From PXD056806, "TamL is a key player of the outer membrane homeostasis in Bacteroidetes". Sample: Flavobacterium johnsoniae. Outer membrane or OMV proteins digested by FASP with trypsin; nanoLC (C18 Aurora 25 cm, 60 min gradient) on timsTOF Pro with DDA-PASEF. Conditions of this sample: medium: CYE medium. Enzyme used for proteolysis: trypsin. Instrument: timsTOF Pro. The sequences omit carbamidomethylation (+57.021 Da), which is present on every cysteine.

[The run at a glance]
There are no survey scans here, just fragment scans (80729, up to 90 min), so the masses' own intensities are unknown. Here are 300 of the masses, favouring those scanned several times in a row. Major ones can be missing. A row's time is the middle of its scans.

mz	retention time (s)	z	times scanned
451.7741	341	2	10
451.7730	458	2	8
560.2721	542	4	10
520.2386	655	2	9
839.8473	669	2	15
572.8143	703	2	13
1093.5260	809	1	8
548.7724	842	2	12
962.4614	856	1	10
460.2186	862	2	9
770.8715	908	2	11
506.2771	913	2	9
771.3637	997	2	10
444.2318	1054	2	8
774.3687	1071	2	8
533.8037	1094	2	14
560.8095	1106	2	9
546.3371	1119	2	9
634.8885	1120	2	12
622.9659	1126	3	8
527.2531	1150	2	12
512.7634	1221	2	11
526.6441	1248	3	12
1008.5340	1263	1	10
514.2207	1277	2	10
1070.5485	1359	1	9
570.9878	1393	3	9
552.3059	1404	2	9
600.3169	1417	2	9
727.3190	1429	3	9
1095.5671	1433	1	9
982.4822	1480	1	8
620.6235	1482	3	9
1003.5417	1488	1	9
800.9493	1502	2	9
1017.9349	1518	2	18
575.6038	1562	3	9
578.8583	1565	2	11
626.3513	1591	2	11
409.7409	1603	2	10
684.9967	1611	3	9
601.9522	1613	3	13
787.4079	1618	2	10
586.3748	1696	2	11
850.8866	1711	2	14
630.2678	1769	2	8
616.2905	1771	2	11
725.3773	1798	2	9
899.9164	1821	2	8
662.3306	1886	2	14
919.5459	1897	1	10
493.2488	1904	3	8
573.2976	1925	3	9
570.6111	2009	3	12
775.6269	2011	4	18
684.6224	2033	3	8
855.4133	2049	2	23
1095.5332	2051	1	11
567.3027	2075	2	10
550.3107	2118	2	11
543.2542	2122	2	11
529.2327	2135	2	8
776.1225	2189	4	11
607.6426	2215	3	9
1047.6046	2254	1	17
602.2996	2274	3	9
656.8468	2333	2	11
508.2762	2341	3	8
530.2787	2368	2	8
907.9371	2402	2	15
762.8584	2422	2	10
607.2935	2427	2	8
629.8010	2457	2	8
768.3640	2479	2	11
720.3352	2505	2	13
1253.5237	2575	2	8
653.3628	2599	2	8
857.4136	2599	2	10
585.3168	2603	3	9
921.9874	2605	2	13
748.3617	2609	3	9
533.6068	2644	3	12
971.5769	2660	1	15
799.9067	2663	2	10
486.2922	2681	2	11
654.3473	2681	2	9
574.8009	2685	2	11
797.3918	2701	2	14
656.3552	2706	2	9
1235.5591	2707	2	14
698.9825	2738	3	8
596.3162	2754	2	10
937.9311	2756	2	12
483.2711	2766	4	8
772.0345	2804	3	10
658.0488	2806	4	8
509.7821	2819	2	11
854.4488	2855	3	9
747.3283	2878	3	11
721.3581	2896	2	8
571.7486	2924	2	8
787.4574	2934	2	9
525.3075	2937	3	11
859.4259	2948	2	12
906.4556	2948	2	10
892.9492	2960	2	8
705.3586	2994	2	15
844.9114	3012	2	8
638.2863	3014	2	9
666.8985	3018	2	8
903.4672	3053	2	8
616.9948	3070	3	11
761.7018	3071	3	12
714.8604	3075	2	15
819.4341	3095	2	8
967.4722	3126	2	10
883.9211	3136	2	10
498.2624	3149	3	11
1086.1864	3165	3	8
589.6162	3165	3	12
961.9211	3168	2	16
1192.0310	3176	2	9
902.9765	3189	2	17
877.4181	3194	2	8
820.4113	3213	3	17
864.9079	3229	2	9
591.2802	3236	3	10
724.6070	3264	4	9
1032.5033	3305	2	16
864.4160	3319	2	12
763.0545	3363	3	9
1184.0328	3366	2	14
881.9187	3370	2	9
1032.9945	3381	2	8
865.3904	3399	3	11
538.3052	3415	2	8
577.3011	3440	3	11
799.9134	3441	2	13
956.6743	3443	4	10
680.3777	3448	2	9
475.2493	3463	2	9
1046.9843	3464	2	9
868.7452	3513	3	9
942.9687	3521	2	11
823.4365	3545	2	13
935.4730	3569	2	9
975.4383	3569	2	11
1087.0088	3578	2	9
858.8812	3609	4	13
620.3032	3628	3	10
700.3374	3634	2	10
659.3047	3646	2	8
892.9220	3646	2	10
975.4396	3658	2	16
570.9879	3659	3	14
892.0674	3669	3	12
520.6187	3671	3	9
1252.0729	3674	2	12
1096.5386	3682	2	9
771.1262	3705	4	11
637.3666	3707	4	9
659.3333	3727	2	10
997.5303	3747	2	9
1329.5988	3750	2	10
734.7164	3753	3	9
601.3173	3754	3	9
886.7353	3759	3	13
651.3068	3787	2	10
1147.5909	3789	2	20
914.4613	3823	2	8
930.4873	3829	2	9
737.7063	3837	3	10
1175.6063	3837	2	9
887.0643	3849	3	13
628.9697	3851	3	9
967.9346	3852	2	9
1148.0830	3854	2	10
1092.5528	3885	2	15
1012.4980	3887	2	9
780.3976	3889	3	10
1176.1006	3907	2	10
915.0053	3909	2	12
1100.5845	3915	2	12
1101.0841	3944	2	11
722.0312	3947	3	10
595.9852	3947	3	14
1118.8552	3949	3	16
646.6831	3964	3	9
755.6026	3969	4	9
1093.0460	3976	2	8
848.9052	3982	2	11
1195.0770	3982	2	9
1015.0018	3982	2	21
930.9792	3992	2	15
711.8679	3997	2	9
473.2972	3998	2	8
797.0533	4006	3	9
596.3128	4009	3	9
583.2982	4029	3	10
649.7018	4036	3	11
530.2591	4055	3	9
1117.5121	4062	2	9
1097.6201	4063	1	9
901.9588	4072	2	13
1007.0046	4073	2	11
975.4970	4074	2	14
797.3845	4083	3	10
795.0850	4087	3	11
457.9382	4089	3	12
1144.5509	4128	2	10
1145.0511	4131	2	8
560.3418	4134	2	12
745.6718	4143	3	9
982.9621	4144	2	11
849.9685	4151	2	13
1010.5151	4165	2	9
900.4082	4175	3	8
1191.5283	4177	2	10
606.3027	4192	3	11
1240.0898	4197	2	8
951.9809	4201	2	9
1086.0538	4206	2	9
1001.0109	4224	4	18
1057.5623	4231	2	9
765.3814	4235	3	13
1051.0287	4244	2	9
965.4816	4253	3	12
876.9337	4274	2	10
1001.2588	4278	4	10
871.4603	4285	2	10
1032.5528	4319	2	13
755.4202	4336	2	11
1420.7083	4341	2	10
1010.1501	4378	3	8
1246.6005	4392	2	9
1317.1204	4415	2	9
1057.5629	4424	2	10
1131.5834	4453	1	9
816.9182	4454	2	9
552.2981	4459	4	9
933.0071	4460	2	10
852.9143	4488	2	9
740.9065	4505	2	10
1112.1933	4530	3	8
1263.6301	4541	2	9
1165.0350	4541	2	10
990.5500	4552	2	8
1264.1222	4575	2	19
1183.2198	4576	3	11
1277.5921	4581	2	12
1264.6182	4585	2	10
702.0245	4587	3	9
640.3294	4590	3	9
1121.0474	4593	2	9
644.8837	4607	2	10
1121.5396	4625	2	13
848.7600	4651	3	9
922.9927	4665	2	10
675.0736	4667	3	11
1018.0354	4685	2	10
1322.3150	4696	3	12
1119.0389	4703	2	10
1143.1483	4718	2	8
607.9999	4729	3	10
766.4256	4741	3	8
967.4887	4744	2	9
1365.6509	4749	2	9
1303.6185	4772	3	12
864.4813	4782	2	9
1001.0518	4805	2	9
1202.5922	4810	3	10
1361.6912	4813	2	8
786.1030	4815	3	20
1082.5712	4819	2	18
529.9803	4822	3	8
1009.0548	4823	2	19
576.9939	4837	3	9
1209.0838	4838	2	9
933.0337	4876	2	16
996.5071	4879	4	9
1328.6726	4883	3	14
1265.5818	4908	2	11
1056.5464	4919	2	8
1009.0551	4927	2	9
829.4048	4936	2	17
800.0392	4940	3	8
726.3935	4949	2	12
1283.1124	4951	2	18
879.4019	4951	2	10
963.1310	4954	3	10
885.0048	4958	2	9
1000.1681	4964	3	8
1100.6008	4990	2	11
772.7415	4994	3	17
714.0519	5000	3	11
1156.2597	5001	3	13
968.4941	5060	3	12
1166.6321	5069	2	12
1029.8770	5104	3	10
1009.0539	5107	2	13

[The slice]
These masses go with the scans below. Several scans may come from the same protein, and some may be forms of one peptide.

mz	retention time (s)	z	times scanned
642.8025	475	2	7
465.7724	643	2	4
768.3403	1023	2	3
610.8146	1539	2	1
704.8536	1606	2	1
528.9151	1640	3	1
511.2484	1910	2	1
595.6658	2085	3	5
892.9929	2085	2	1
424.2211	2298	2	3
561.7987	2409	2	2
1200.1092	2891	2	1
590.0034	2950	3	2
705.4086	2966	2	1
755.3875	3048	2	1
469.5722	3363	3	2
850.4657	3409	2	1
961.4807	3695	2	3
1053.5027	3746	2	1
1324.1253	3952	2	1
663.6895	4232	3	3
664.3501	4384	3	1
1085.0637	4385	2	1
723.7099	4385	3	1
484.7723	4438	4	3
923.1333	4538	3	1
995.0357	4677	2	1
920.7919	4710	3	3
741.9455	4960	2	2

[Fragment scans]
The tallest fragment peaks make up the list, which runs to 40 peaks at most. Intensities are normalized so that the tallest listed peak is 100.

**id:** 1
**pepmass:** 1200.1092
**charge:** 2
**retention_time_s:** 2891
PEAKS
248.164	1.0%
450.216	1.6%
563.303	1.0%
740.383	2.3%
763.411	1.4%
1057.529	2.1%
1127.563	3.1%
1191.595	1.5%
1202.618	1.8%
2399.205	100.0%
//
Likeliest peptide: TPSVVQQTQASPSNPNTVLSDTK, 90%
Source protein: Lipoprotein (SAMN05444388_101606, A0A1M5GX44)
Identified fragments: 248.164 [y2], 450.216 [y4], 563.303 [y5], 740.383 [b7], 763.411 [y7], 1057.529 [y20++], 1127.563 [b11], 1191.595 [parent-NH3++]

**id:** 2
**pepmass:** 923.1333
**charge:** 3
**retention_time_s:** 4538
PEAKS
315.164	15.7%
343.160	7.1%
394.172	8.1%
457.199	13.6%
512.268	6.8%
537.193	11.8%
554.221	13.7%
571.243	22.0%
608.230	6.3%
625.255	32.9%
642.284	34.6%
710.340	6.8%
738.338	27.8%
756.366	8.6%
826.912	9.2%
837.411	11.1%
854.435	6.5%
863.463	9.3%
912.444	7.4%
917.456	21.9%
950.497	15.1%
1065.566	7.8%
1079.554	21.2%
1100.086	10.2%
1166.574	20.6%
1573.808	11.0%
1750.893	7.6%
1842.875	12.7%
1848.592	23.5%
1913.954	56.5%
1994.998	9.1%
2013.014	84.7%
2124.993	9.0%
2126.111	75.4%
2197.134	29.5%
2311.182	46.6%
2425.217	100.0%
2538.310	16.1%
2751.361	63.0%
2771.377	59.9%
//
Likeliest peptide: GGDLNNAIVYVDKEISESTMENLKK, 95%
Source protein: Multifunctional fusion protein (fabZ, A5FFU1)
Identified fragments: 315.164 [a4], 343.160 [b4], 457.199 [b5], 554.221 [b6-NH3], 571.243 [b6], 625.255 [b7-NH3], 642.284 [b7], 738.338 [b8-NH3], 837.411 [b9-NH3], 854.435 [b9], 863.463 [y7], 917.456 [parent-NH3+++], 950.497 [y8], 1079.554 [y9], 1166.574 [y10], 1750.893 [y15], 1913.954 [y16], 1994.998 [y17-H2O], 2013.014 [y17], 2126.111 [y18], 2197.134 [y19], 2311.182 [y20], 2425.217 [y21], 2538.310 [y22]

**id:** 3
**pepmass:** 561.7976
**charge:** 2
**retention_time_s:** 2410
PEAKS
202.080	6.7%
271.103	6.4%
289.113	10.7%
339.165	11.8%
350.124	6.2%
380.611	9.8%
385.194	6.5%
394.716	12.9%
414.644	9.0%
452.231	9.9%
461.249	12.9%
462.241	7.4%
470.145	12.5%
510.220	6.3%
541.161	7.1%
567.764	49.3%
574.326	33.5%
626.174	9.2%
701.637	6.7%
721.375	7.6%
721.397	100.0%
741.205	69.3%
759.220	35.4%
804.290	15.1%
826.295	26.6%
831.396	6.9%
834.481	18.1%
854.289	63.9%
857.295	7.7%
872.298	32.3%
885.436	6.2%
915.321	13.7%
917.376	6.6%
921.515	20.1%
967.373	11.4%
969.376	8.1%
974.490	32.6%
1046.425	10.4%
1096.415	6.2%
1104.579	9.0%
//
Likeliest peptide: SNSIFINTAR, 99%
Source protein: Glyoxylate/hydroxypyruvate reductase B (Fjoh_1909, A5FIN4)
Identified fragments: 202.080 [b2], 271.103 [b3-H2O], 289.113 [b3], 461.249 [y4], 574.326 [y5], 721.397 [y6], 834.481 [y7], 921.515 [y8]

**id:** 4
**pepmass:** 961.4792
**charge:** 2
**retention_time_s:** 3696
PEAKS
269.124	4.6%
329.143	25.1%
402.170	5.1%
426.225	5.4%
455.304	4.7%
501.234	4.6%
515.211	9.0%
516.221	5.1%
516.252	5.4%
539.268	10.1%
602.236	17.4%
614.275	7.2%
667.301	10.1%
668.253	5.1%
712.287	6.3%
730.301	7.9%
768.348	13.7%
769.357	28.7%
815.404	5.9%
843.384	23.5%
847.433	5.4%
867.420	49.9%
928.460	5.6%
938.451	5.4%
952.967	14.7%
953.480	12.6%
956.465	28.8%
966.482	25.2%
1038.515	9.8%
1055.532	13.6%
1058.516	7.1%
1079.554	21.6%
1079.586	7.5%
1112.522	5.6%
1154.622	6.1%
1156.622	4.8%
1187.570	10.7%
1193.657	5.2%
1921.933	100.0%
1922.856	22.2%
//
Likeliest peptide: NDVADSQILVVTENGYGK, 99%
Source protein: DNA gyrase subunit A (gyrA, A5FGR8)
Identified fragments: 329.143 [b3], 515.211 [b5], 602.236 [b6], 667.301 [y6], 712.287 [b7-H2O], 730.301 [b7], 768.348 [y7], 843.384 [b8], 867.420 [y8], 938.451 [b9-H2O], 952.967 [parent-NH3++], 956.465 [b9], 966.482 [y9], 1038.515 [b10-NH3], 1055.532 [b10], 1079.586 [y10], 1154.622 [b11], 1921.933 [parent]

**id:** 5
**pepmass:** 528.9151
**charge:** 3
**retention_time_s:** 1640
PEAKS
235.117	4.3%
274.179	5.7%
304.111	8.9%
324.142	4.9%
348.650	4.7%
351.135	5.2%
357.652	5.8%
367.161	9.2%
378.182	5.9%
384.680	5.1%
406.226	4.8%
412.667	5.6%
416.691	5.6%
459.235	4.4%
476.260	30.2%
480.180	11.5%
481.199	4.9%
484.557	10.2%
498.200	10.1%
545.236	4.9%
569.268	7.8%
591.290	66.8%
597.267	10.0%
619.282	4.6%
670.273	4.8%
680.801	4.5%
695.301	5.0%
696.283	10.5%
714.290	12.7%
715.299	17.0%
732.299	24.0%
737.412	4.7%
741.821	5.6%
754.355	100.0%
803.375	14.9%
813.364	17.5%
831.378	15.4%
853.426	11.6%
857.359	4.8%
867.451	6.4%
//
Likeliest peptide: HPHGDTSVYDAMVR, 90%
Source protein: DNA gyrase subunit A (gyrA, A5FGR8)
Identified fragments: 235.117 [b2], 304.111 [DTS internal], 357.652 [b7-H2O++], 459.235 [y4-NH3], 476.260 [y4], 591.290 [y5], 714.290 [b7-H2O], 732.299 [b7], 754.355 [y6], 803.375 [a8], 813.364 [b8-H2O], 831.378 [b8], 853.426 [y7]

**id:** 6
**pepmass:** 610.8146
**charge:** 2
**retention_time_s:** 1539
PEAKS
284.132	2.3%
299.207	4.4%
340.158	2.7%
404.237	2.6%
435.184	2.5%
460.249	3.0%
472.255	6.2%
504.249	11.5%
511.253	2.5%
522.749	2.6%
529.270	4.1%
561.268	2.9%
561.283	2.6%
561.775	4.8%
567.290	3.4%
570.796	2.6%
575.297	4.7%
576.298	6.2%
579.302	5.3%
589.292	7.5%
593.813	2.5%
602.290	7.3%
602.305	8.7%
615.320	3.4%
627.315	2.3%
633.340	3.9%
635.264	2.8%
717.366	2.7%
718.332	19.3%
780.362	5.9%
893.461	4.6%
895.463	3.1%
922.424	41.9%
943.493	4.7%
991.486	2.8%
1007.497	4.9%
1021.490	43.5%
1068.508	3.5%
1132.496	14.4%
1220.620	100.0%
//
Likeliest peptide: AKVGFEEVEGR, 99%
Source protein: DNA gyrase subunit A (gyrA, A5FGR8)
Identified fragments: 299.207 [b3], 460.249 [y4], 511.253 [y9++], 575.297 [y10++], 589.292 [y5], 602.305 [parent-NH3++], 718.332 [y6], 922.424 [y8], 1021.490 [y9], 1220.620 [parent]

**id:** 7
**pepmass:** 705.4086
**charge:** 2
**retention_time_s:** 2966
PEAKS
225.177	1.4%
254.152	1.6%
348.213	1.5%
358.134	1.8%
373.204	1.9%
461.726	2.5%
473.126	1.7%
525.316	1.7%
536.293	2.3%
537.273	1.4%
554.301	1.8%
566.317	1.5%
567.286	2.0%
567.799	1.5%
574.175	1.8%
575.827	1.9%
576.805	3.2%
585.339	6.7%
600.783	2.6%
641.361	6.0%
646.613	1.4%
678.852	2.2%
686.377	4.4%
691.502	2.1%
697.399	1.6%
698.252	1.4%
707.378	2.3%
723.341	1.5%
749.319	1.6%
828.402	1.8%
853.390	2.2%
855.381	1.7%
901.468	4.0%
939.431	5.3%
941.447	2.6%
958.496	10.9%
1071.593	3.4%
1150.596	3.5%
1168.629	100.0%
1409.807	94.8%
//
Likeliest peptide: KIPIGNTPDVLSR, 99%
Source protein: Glyoxylate/hydroxypyruvate reductase B (Fjoh_1909, A5FIN4)
Identified fragments: 536.293 [y10++], 566.317 [b11-NH3++], 641.361 [y12++], 686.377 [y6], 901.468 [y8], 958.496 [y9], 1168.629 [y11], 1409.807 [parent]

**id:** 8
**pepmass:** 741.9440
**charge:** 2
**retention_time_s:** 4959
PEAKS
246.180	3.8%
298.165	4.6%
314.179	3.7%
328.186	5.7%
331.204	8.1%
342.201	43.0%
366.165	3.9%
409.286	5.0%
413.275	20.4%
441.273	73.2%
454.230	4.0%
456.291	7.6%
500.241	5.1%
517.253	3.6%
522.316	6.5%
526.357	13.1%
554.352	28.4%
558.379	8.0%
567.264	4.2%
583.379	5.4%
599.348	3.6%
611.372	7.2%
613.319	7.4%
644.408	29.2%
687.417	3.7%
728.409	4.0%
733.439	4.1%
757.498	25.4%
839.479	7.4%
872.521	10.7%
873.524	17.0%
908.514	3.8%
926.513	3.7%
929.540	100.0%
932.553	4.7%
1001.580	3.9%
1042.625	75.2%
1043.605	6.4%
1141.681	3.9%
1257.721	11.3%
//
Likeliest peptide: LLDVIGDLSLIGVR, 99%
Source protein: Multifunctional fusion protein (fabZ, A5FFU1)
Identified fragments: 314.179 [y3-NH3], 328.186 [LDV internal], 331.204 [y3], 342.201 [b3], 413.275 [a4], 441.273 [b4], 526.357 [a5], 554.352 [b5], 583.379 [a6], 611.372 [b6], 644.408 [y6], 733.439 [parent-NH3++], 757.498 [y7], 839.479 [b8], 872.521 [y8], 908.514 [b9-H2O], 926.513 [b9], 929.540 [y9], 1042.625 [y10], 1141.681 [y11]

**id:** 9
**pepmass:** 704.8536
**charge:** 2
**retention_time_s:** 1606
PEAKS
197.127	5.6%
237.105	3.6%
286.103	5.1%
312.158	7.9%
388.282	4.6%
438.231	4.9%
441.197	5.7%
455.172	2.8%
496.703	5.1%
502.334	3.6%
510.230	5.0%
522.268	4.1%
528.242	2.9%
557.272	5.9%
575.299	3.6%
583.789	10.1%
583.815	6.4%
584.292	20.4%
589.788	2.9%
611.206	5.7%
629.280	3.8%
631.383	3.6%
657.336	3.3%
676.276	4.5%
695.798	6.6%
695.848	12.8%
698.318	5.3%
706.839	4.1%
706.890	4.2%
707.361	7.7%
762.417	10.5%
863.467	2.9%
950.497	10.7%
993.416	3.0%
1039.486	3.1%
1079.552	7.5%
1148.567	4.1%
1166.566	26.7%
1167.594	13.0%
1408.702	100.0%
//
Compared with scan 2, the neutral mass is about 1358.69 Da lighter. The peaks in common include scan 2's y7, y8, y9 and y10.
Likeliest peptide: EISESTMENLKK, 99%
Source protein: Multifunctional fusion protein (fabZ, A5FFU1)
Identified fragments: 312.158 [b3-H2O], 441.197 [b4-H2O], 502.334 [y4], 583.789 [y10++], 629.280 [b6-H2O], 631.383 [y5], 695.848 [parent-H2O++], 762.417 [y6], 863.467 [y7], 950.497 [y8], 1079.552 [y9], 1148.567 [y10-H2O], 1166.566 [y10], 1408.702 [parent]

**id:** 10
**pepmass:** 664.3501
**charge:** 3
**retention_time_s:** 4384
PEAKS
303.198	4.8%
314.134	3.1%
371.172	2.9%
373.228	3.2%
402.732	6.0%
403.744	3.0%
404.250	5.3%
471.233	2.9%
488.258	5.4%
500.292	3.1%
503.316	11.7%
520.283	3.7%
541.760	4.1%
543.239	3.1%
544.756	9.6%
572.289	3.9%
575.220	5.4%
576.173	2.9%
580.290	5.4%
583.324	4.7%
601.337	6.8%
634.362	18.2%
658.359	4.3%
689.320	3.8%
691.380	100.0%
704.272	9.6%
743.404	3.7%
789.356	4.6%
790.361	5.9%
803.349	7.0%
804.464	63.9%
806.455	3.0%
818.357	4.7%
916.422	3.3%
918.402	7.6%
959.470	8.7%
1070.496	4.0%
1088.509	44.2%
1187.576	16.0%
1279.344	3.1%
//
Likeliest peptide: GITLKDDTDEVIGMVTVGK, 99%
Source protein: DNA gyrase subunit A (gyrA, A5FGR8)
Identified fragments: 303.198 [y3], 402.732 [y8++], 404.250 [y4], 471.233 [b9-H2O++], 503.316 [y5], 544.756 [b10++], 634.362 [y6], 658.359 [parent-H2O+++], 691.380 [y7], 743.404 [b7], 804.464 [y8], 959.470 [b9], 1070.496 [b10-H2O], 1088.509 [b10], 1187.576 [b11]

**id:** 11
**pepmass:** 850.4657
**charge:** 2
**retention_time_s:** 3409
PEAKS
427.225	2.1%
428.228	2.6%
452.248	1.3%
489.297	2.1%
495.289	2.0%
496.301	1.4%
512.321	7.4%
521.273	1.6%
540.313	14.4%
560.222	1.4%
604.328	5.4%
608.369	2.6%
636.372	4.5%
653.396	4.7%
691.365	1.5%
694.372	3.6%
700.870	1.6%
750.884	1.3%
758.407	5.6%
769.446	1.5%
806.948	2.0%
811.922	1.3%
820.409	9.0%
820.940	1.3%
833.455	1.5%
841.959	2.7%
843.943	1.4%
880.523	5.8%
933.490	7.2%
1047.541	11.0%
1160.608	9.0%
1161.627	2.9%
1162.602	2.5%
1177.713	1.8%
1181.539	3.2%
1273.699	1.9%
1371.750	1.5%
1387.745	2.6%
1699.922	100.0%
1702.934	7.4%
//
Likeliest peptide: AIQNLINIESDDKVK, 99%
Source protein: DNA gyrase subunit A (gyrA, A5FGR8)
Identified fragments: 427.225 [b4], 489.297 [y4], 512.321 [a5], 540.313 [b5], 604.328 [y5], 636.372 [b6-NH3], 653.396 [b6], 691.365 [y6], 694.372 [y12++], 758.407 [y13++], 820.409 [y7], 841.959 [parent-NH3++], 880.523 [b8], 933.490 [y8], 1047.541 [y9], 1160.608 [y10], 1273.699 [y11], 1387.745 [y12], 1699.922 [parent]

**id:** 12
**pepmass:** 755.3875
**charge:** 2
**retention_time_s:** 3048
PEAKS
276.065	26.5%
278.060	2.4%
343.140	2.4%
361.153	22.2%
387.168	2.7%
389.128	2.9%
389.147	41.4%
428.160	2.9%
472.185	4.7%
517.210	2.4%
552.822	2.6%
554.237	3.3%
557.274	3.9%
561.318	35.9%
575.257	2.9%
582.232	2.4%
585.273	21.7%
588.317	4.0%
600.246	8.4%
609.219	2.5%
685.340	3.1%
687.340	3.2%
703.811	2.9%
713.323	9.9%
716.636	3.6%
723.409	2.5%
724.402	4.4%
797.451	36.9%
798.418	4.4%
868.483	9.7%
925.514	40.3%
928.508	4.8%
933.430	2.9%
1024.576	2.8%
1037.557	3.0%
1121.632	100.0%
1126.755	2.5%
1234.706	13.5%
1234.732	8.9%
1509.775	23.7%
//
Likeliest peptide: CDIPVGAPLNSPAAK, 90%
Source protein: Lipoprotein (SAMN05444388_101606, A0A1M5GX44)
Identified fragments: 276.065 [b2], 361.153 [a3], 389.147 [b3], 557.274 [a5], 561.318 [y12++], 585.273 [b5], 713.323 [b7], 797.451 [y8], 868.483 [y9], 925.514 [y10], 1024.576 [y11], 1121.632 [y12], 1234.706 [y13], 1509.775 [parent]

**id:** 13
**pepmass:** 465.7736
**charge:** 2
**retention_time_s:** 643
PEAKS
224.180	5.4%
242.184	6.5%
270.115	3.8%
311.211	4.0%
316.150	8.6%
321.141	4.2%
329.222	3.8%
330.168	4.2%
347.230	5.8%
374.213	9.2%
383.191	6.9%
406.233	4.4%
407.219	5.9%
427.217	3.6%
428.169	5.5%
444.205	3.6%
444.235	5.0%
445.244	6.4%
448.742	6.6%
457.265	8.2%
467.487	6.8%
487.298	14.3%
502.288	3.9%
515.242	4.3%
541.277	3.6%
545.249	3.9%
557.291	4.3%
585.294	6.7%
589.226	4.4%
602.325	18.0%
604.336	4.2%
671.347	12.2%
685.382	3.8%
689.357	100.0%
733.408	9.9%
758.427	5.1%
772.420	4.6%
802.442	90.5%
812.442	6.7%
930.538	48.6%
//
Likeliest peptide: KLSDIQAR, 99%
Source protein: DNA gyrase subunit A (gyrA, A5FGR8)
Identified fragments: 242.184 [b2], 311.211 [b3-H2O], 316.150 [LSD internal], 329.222 [b3], 374.213 [y3], 427.217 [b4-NH3], 444.205 [SDIQ internal], 457.265 [parent-NH3++], 487.298 [y4], 585.294 [y5-NH3], 602.325 [y5], 671.347 [y6-H2O], 685.382 [b6], 689.357 [y6], 802.442 [y7], 930.538 [parent]

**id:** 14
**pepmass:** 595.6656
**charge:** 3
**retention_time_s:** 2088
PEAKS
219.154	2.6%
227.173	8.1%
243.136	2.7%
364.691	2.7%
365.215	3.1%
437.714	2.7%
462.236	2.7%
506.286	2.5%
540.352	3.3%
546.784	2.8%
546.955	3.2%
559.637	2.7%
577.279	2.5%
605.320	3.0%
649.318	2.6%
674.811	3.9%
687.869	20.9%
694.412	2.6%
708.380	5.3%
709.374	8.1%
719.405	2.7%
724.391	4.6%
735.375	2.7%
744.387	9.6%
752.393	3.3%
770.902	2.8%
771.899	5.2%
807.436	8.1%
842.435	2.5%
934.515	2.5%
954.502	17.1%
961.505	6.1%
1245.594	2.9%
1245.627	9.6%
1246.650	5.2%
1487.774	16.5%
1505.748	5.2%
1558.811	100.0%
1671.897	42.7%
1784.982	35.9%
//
Likeliest peptide: IIANKPGHFVNTQFAK, 99%
Source protein: Multifunctional fusion protein (fabZ, A5FFU1)
Identified fragments: 227.173 [b2], 365.215 [y3], 462.236 [FVNT internal], 540.352 [b5], 694.412 [b7], 708.380 [y6], 735.375 [y13-H2O++], 744.387 [y13++], 770.902 [y14-H2O++], 807.436 [y7], 954.502 [y8], 1245.627 [y11], 1487.774 [y13], 1558.811 [y14], 1671.897 [y15], 1784.982 [parent]

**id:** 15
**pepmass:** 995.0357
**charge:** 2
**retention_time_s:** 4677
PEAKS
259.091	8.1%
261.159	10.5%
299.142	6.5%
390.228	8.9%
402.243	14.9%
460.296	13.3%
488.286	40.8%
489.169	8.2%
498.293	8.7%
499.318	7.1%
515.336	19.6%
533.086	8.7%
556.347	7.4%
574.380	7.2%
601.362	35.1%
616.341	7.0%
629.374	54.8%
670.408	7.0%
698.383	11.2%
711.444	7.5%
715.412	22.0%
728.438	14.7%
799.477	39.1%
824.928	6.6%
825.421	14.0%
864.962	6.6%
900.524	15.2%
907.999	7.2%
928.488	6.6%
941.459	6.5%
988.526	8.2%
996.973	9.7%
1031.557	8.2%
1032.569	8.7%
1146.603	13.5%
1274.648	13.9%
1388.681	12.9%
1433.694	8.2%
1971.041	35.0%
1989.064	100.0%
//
Likeliest peptide: GAVIFINQDMTAVNLLNR, 99%
Source protein: 3,4-dihydroxy-2-butanone 4-phosphate synthase (ribB, A5FI32)
Identified fragments: 261.159 [IF internal], 402.243 [y3], 488.286 [b5], 515.336 [y4], 601.362 [b6], 629.374 [y5], 698.383 [b7-NH3], 715.412 [b7], 728.438 [y6], 799.477 [y7], 824.928 [y14++], 900.524 [y8], 941.459 [b9-NH3], 1031.557 [y9], 1032.569 [y9 isotope], 1146.603 [y10], 1274.648 [y11], 1388.681 [y12], 1989.064 [parent]

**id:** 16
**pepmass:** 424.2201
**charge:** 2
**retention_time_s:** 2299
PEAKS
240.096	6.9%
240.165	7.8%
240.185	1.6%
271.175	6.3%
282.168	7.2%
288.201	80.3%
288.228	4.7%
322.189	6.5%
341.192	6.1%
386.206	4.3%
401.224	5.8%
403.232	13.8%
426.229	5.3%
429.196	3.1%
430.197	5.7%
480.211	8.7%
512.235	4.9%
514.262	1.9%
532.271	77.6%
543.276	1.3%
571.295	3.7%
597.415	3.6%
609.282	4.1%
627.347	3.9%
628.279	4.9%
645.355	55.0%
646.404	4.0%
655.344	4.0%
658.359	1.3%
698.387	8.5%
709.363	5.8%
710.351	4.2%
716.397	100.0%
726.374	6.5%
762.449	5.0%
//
Likeliest peptide: MAIEDLR, 99%
Source protein: DNA gyrase subunit A (gyrA, A5FGR8)
Identified fragments: 271.175 [y2-NH3], 288.201 [y2], 386.206 [y3-NH3], 403.232 [y3], 429.196 [AIED internal], 514.262 [y4-H2O], 532.271 [y4], 627.347 [y5-H2O], 645.355 [y5], 698.387 [y6-H2O], 716.397 [y6]

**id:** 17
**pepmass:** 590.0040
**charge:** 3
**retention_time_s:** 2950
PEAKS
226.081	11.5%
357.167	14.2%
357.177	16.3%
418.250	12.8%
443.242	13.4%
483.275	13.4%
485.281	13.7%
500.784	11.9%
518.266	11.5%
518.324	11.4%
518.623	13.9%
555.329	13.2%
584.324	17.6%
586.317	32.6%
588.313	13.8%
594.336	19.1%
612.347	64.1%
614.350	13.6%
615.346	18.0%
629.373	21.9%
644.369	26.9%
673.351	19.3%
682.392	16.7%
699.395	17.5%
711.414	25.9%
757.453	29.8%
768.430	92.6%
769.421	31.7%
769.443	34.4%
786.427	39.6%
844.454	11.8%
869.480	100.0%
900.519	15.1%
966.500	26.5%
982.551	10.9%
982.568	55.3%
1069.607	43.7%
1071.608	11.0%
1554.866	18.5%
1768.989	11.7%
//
Likeliest peptide: TIKNEISLTGVGLHTGK, 99%
Source protein: Multifunctional fusion protein (fabZ, A5FFU1)
Identified fragments: 357.177 [NEI internal], 483.275 [y10-NH3++], 500.784 [b9++], 518.623 [y15+++], 555.329 [y5], 584.324 [parent-NH3+++], 586.317 [b5], 594.336 [y6-H2O], 612.347 [y6], 699.395 [b6], 711.414 [y7], 768.430 [y8], 769.421 [b7-NH3], 786.427 [b7], 869.480 [y9], 982.551 [b9-H2O], 982.568 [y10], 1069.607 [y11]

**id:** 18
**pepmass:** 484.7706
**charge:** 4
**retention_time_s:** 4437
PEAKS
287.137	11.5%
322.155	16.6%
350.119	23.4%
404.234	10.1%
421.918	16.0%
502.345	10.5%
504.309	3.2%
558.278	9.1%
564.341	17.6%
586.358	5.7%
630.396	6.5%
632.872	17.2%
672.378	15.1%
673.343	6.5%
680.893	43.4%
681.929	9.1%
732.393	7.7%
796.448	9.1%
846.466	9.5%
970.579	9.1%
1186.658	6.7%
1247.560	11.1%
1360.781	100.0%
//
Likeliest peptide: IMSMLPHRPPFLLIDR, 90%
Source protein: Multifunctional fusion protein (fabZ, A5FFU1)
Identified fragments: 350.119 [MSM internal], 421.918 [y10+++], 558.278 [b5-H2O], 672.378 [y11-NH3++], 673.343 [b6], 680.893 [y11++], 732.393 [PHRPPF internal], 846.466 [y14++], 970.579 [y8], 1360.781 [y11]

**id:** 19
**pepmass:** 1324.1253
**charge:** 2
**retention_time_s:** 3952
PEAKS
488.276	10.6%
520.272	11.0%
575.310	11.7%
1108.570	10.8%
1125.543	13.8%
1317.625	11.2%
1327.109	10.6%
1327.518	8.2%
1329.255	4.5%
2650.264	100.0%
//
Likeliest peptide: VMKDDAEEVVVDEDGNVVESAIER, 60%
Source protein: DNA gyrase subunit A (gyrA, A5FGR8), if the peptide is right
Identified fragments: 488.276 [y4], 575.310 [y5], 1317.625 [y12]

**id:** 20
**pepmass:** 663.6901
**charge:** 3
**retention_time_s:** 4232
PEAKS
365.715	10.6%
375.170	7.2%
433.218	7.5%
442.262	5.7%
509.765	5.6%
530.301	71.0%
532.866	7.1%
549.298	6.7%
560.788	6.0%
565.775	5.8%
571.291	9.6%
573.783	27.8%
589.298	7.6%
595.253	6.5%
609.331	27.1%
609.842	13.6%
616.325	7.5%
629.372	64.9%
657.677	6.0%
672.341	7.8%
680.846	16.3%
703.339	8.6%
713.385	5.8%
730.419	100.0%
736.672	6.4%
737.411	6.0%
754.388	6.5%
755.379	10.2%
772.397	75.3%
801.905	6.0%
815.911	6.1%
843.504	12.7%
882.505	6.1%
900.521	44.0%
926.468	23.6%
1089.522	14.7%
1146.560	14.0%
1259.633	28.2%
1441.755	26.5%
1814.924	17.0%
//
Likeliest peptide: GAVIFINQDMTAVNLLNR, 60%
Source protein: 3,4-dihydroxy-2-butanone 4-phosphate synthase (ribB, A5FI32), if the peptide is right
Identified fragments: 442.262 [y8-NH3++], 629.372 [y5], 657.677 [parent-H2O+++], 815.911 [y14-H2O++], 882.505 [y8-H2O], 900.521 [y8], 1089.522 [b10], 1814.924 [b17]

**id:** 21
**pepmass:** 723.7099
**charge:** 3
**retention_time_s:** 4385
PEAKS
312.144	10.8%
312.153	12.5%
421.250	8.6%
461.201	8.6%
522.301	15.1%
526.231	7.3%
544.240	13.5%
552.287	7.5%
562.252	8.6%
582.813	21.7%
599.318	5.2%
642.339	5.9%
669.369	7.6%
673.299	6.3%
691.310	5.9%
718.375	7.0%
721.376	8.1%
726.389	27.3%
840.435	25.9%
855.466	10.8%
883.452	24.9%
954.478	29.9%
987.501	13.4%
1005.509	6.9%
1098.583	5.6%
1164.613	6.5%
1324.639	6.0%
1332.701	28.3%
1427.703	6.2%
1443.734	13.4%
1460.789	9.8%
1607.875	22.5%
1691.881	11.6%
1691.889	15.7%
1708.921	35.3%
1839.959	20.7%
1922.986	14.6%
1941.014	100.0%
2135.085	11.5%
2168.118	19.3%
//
Likeliest peptide: EVTMTFKPAPINNGFTFVR, 99%
Source protein: Multifunctional fusion protein (fabZ, A5FFU1)
Identified fragments: 312.153 [b3-H2O], 421.250 [y3], 461.201 [b4], 522.301 [y4], 544.240 [b5-H2O], 562.252 [b5], 582.813 [y10++], 599.318 [b11-H2O++], 669.369 [y5], 691.310 [b6-H2O], 726.389 [y6], 840.435 [y7], 954.478 [y8], 987.501 [b9-H2O], 1005.509 [b9], 1164.613 [y10], 1332.701 [y12], 1443.734 [b13], 1460.789 [y13], 1607.875 [y14], 1691.889 [y15-NH3], 1708.921 [y15], 1839.959 [y16], 1922.986 [y17-H2O], 1941.014 [y17]

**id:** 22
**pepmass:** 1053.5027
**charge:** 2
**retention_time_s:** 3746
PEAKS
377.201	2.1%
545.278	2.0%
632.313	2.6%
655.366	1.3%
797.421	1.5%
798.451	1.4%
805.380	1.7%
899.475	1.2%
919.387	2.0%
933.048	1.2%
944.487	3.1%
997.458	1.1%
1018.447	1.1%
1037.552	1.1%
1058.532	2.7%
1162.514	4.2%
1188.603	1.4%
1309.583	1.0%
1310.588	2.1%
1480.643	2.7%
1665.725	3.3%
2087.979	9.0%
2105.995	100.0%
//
Likeliest peptide: LLVDGQGNFGSVDGDSPAAMR, 90%
Source protein: DNA gyrase subunit A (gyrA, A5FGR8)
Identified fragments: 377.201 [y3], 545.278 [y5], 632.313 [y6], 797.421 [b8], 919.387 [y9], 944.487 [b9], 1018.447 [y10], 1162.514 [y12], 1309.583 [y13], 1480.643 [y15], 1665.725 [y17], 2105.995 [parent]

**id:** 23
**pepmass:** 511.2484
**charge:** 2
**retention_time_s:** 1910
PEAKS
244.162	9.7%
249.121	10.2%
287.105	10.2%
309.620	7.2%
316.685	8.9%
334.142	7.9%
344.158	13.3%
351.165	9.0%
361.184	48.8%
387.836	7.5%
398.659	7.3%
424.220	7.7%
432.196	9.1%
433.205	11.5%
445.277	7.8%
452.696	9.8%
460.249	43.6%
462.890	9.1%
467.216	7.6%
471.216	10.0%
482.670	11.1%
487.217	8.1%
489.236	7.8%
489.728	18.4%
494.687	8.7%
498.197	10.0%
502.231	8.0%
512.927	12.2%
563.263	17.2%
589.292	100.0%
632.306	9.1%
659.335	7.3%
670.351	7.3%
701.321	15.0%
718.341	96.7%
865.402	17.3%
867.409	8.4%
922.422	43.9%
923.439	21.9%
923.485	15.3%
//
Relative to scan 6, this peptide measures about 199.13 Da lighter. The peaks in common include scan 6's y4, y5, y6 and y8.
Likeliest peptide: VGFEEVEGR, 99%
Source protein: DNA gyrase subunit A (gyrA, A5FGR8)
Identified fragments: 344.158 [y3-NH3], 361.184 [y3], 433.205 [b4], 460.249 [y4], 589.292 [y5], 718.341 [y6], 865.402 [y7], 922.422 [y8]

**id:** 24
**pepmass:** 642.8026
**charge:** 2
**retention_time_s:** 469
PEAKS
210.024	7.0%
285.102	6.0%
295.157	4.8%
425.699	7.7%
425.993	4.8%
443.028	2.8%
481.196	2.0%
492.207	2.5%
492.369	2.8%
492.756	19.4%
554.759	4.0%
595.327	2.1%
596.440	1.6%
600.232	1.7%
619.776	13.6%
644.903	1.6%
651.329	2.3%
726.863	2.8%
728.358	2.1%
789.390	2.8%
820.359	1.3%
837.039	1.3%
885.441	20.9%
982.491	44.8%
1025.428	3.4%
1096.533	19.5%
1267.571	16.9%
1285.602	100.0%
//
Likeliest peptide: GMNPPHGQPGHR, 90%
Source protein: Lipoprotein (SAMN05444388_101606, A0A1M5GX44)
Identified fragments: 285.102 [b3-H2O], 295.157 [y2-NH3], 651.329 [y6], 885.441 [y8], 982.491 [y9], 1096.533 [y10]

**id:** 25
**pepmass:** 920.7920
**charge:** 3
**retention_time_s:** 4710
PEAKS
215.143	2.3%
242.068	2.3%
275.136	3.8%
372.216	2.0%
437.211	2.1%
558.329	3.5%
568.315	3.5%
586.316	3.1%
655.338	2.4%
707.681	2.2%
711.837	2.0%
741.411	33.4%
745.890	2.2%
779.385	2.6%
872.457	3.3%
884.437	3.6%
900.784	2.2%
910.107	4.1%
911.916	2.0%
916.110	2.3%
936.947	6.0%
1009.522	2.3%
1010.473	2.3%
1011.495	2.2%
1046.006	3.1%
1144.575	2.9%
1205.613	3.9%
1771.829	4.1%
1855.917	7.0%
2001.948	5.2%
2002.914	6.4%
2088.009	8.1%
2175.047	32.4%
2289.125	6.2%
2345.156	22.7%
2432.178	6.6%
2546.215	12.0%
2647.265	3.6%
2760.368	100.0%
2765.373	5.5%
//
Likeliest peptide: LTNSGLSMTDWHLVTDTFPPLTDAK, 99%
Source protein: Heme A synthase (ctaA, A5FA69)
Identified fragments: 215.143 [b2], 568.315 [b6-H2O], 586.316 [b6], 655.338 [b7-H2O], 741.411 [y7], 936.947 [b17++], 1010.473 [b18++], 1144.575 [y20++], 1205.613 [y11], 1771.829 [b16], 1855.917 [y16], 2001.948 [b18-H2O], 2002.914 [b18-NH3], 2088.009 [y18], 2175.047 [y19], 2345.156 [y21], 2432.178 [y22], 2546.215 [y23], 2647.265 [y24], 2760.368 [parent]

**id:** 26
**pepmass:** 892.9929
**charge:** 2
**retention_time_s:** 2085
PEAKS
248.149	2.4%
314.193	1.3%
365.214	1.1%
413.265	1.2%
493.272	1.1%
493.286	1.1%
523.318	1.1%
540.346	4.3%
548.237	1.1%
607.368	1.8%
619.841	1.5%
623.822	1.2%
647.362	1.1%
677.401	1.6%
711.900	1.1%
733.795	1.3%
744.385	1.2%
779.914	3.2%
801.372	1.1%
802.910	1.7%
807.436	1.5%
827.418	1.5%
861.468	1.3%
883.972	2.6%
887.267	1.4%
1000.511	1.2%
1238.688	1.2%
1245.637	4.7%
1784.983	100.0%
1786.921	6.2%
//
Same neutral mass as scan 14, at another charge and at about the same time. Recurring here: that scan's b5, y3, y7, y11 and y13++.
Likeliest peptide: IIANKPGHFVNTQFAK, 90%
Source protein: Multifunctional fusion protein (fabZ, A5FFU1)
Identified fragments: 365.214 [y3], 493.272 [y4], 523.318 [b5-NH3], 540.346 [b5], 677.401 [b7-NH3], 744.385 [y13++], 779.914 [y14++], 807.436 [y7], 883.972 [parent-H2O++], 1245.637 [y11]

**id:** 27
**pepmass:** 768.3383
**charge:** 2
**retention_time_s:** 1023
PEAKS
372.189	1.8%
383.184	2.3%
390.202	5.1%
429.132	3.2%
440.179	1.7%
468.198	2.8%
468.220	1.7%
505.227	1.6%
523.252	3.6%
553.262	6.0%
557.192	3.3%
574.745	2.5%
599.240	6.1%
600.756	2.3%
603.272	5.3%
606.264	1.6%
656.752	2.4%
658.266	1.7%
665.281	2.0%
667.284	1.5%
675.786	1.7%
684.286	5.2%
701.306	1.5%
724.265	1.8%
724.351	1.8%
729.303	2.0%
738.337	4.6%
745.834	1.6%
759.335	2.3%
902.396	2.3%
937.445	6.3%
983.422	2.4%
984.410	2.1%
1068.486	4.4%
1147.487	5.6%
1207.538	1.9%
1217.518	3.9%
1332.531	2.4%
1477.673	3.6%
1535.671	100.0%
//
Likeliest peptide: GICHMQANAYAN(+0.98)GK, 98%
Source protein: Multifunctional fusion protein (fabZ, A5FFU1)
Identified fragments: 372.189 [y4-H2O], 390.202 [y4], 468.198 [b4], 553.262 [y5], 557.192 [CHMQ internal], 599.240 [b5], 600.756 [b11-NH3++], 603.272 [y11++], 658.266 [b12-NH3++], 738.337 [y7], 759.335 [parent-H2O++], 937.445 [y9], 983.422 [b9], 1068.486 [y10], 1217.518 [b11], 1332.531 [b12], 1535.671 [parent]

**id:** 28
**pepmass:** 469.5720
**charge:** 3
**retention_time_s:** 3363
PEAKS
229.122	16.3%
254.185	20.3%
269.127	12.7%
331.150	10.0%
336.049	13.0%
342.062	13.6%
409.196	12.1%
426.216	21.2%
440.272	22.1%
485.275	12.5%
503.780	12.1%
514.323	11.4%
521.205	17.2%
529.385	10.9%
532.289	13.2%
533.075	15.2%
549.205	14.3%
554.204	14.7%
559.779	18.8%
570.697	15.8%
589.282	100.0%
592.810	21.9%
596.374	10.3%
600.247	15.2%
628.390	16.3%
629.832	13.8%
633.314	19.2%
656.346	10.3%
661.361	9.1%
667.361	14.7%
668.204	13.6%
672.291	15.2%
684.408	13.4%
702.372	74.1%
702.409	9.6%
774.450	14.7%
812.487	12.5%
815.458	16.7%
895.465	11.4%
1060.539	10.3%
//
Likeliest peptide: AAFGMNIIYHNR, 99%
Source protein: Glyoxylate/hydroxypyruvate reductase B (Fjoh_1909, A5FIN4)
Identified fragments: 409.196 [y3-NH3], 426.216 [y3], 559.779 [b10++], 589.282 [y4], 702.372 [y5], 815.458 [y6], 1060.539 [y8]

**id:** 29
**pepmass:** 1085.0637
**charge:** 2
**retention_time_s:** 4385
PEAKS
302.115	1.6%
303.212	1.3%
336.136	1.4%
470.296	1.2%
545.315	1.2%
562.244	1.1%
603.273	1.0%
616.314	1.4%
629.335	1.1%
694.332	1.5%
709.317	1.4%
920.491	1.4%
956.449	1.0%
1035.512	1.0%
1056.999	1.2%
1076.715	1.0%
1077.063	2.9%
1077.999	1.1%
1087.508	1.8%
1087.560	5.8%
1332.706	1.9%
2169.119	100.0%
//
Likeliest peptide: EVTMTFKPAPINNGFTFVR, 60%
Source protein: Multifunctional fusion protein (fabZ, A5FFU1), if the peptide is right
Identified fragments: 562.244 [b5], 709.317 [b6], 920.491 [y16++], 1332.706 [y12], 2169.119 [parent]

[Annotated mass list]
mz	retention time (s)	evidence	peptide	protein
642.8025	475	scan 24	GMNPPHGQPGHR	Lipoprotein (A0A1M5GX44)
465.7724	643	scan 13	KLSDIQAR	gyrA
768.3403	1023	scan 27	GICHMQANAYAN(+0.98)GK	fabZ
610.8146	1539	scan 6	AKVGFEEVEGR	gyrA
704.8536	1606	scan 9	EISESTMENLKK	fabZ
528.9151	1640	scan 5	HPHGDTSVYDAMVR	gyrA
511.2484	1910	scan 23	VGFEEVEGR	gyrA
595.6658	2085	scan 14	IIANKPGHFVNTQFAK	fabZ
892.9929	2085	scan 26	IIANKPGHFVNTQFAK	fabZ
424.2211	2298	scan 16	MAIEDLR	gyrA
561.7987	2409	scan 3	SNSIFINTAR	Glyoxylate/hydroxypyruvate reductase B (A5FIN4)
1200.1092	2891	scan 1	TPSVVQQTQASPSNPNTVLSDTK	Lipoprotein (A0A1M5GX44)
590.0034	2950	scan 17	TIKNEISLTGVGLHTGK	fabZ
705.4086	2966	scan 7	KIPIGNTPDVLSR	Glyoxylate/hydroxypyruvate reductase B (A5FIN4)
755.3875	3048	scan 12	CDIPVGAPLNSPAAK	Lipoprotein (A0A1M5GX44)
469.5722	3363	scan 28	AAFGMNIIYHNR	Glyoxylate/hydroxypyruvate reductase B (A5FIN4)
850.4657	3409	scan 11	AIQNLINIESDDKVK	gyrA
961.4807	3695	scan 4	NDVADSQILVVTENGYGK	gyrA
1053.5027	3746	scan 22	LLVDGQGNFGSVDGDSPAAMR	gyrA
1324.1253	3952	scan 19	VMKDDAEEVVVDEDGNVVESAIER (uncertain)	gyrA, if the peptide is right
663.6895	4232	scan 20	GAVIFINQDMTAVNLLNR (uncertain)	ribB, if the peptide is right
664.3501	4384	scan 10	GITLKDDTDEVIGMVTVGK	gyrA
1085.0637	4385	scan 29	EVTMTFKPAPINNGFTFVR (uncertain)	fabZ, if the peptide is right
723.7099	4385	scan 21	EVTMTFKPAPINNGFTFVR	fabZ
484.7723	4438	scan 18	IMSMLPHRPPFLLIDR	fabZ
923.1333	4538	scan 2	GGDLNNAIVYVDKEISESTMENLKK	fabZ
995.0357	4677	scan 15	GAVIFINQDMTAVNLLNR	ribB
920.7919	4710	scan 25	LTNSGLSMTDWHLVTDTFPPLTDAK	ctaA
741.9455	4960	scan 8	LLDVIGDLSLIGVR	fabZ

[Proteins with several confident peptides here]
- Scans 1, 12 and 24: 3 peptides of Lipoprotein (SAMN05444388_101606, A0A1M5GX44). These scans cover residues 47-69 and 131-157 of its 222 residues.
- Scans 2, 8, 9, 14, 17, 18, 21, 26 and 27: 8 peptides of Multifunctional fusion protein (fabZ, A5FFU1). These scans cover residues 9-44, 210-234, 265-278, 283-298, 328-343 and 437-450 of its 465 residues. Scan 29 may belong here too.
- Scans 3, 7 and 28: 3 peptides of Glyoxylate/hydroxypyruvate reductase B (Fjoh_1909, A5FIN4). These scans cover residues 90-102, 167-178 and 229-238 of its 325 residues.
- Scans 4, 5, 6, 10, 11, 13, 16, 22 and 23: 9 peptides of DNA gyrase subunit A (gyrA, A5FGR8). These scans cover residues 77-90, 100-120, 243-253, 412-419, 581-595, 691-727 and 786-792 of its 879 residues. Scan 19 may belong here too.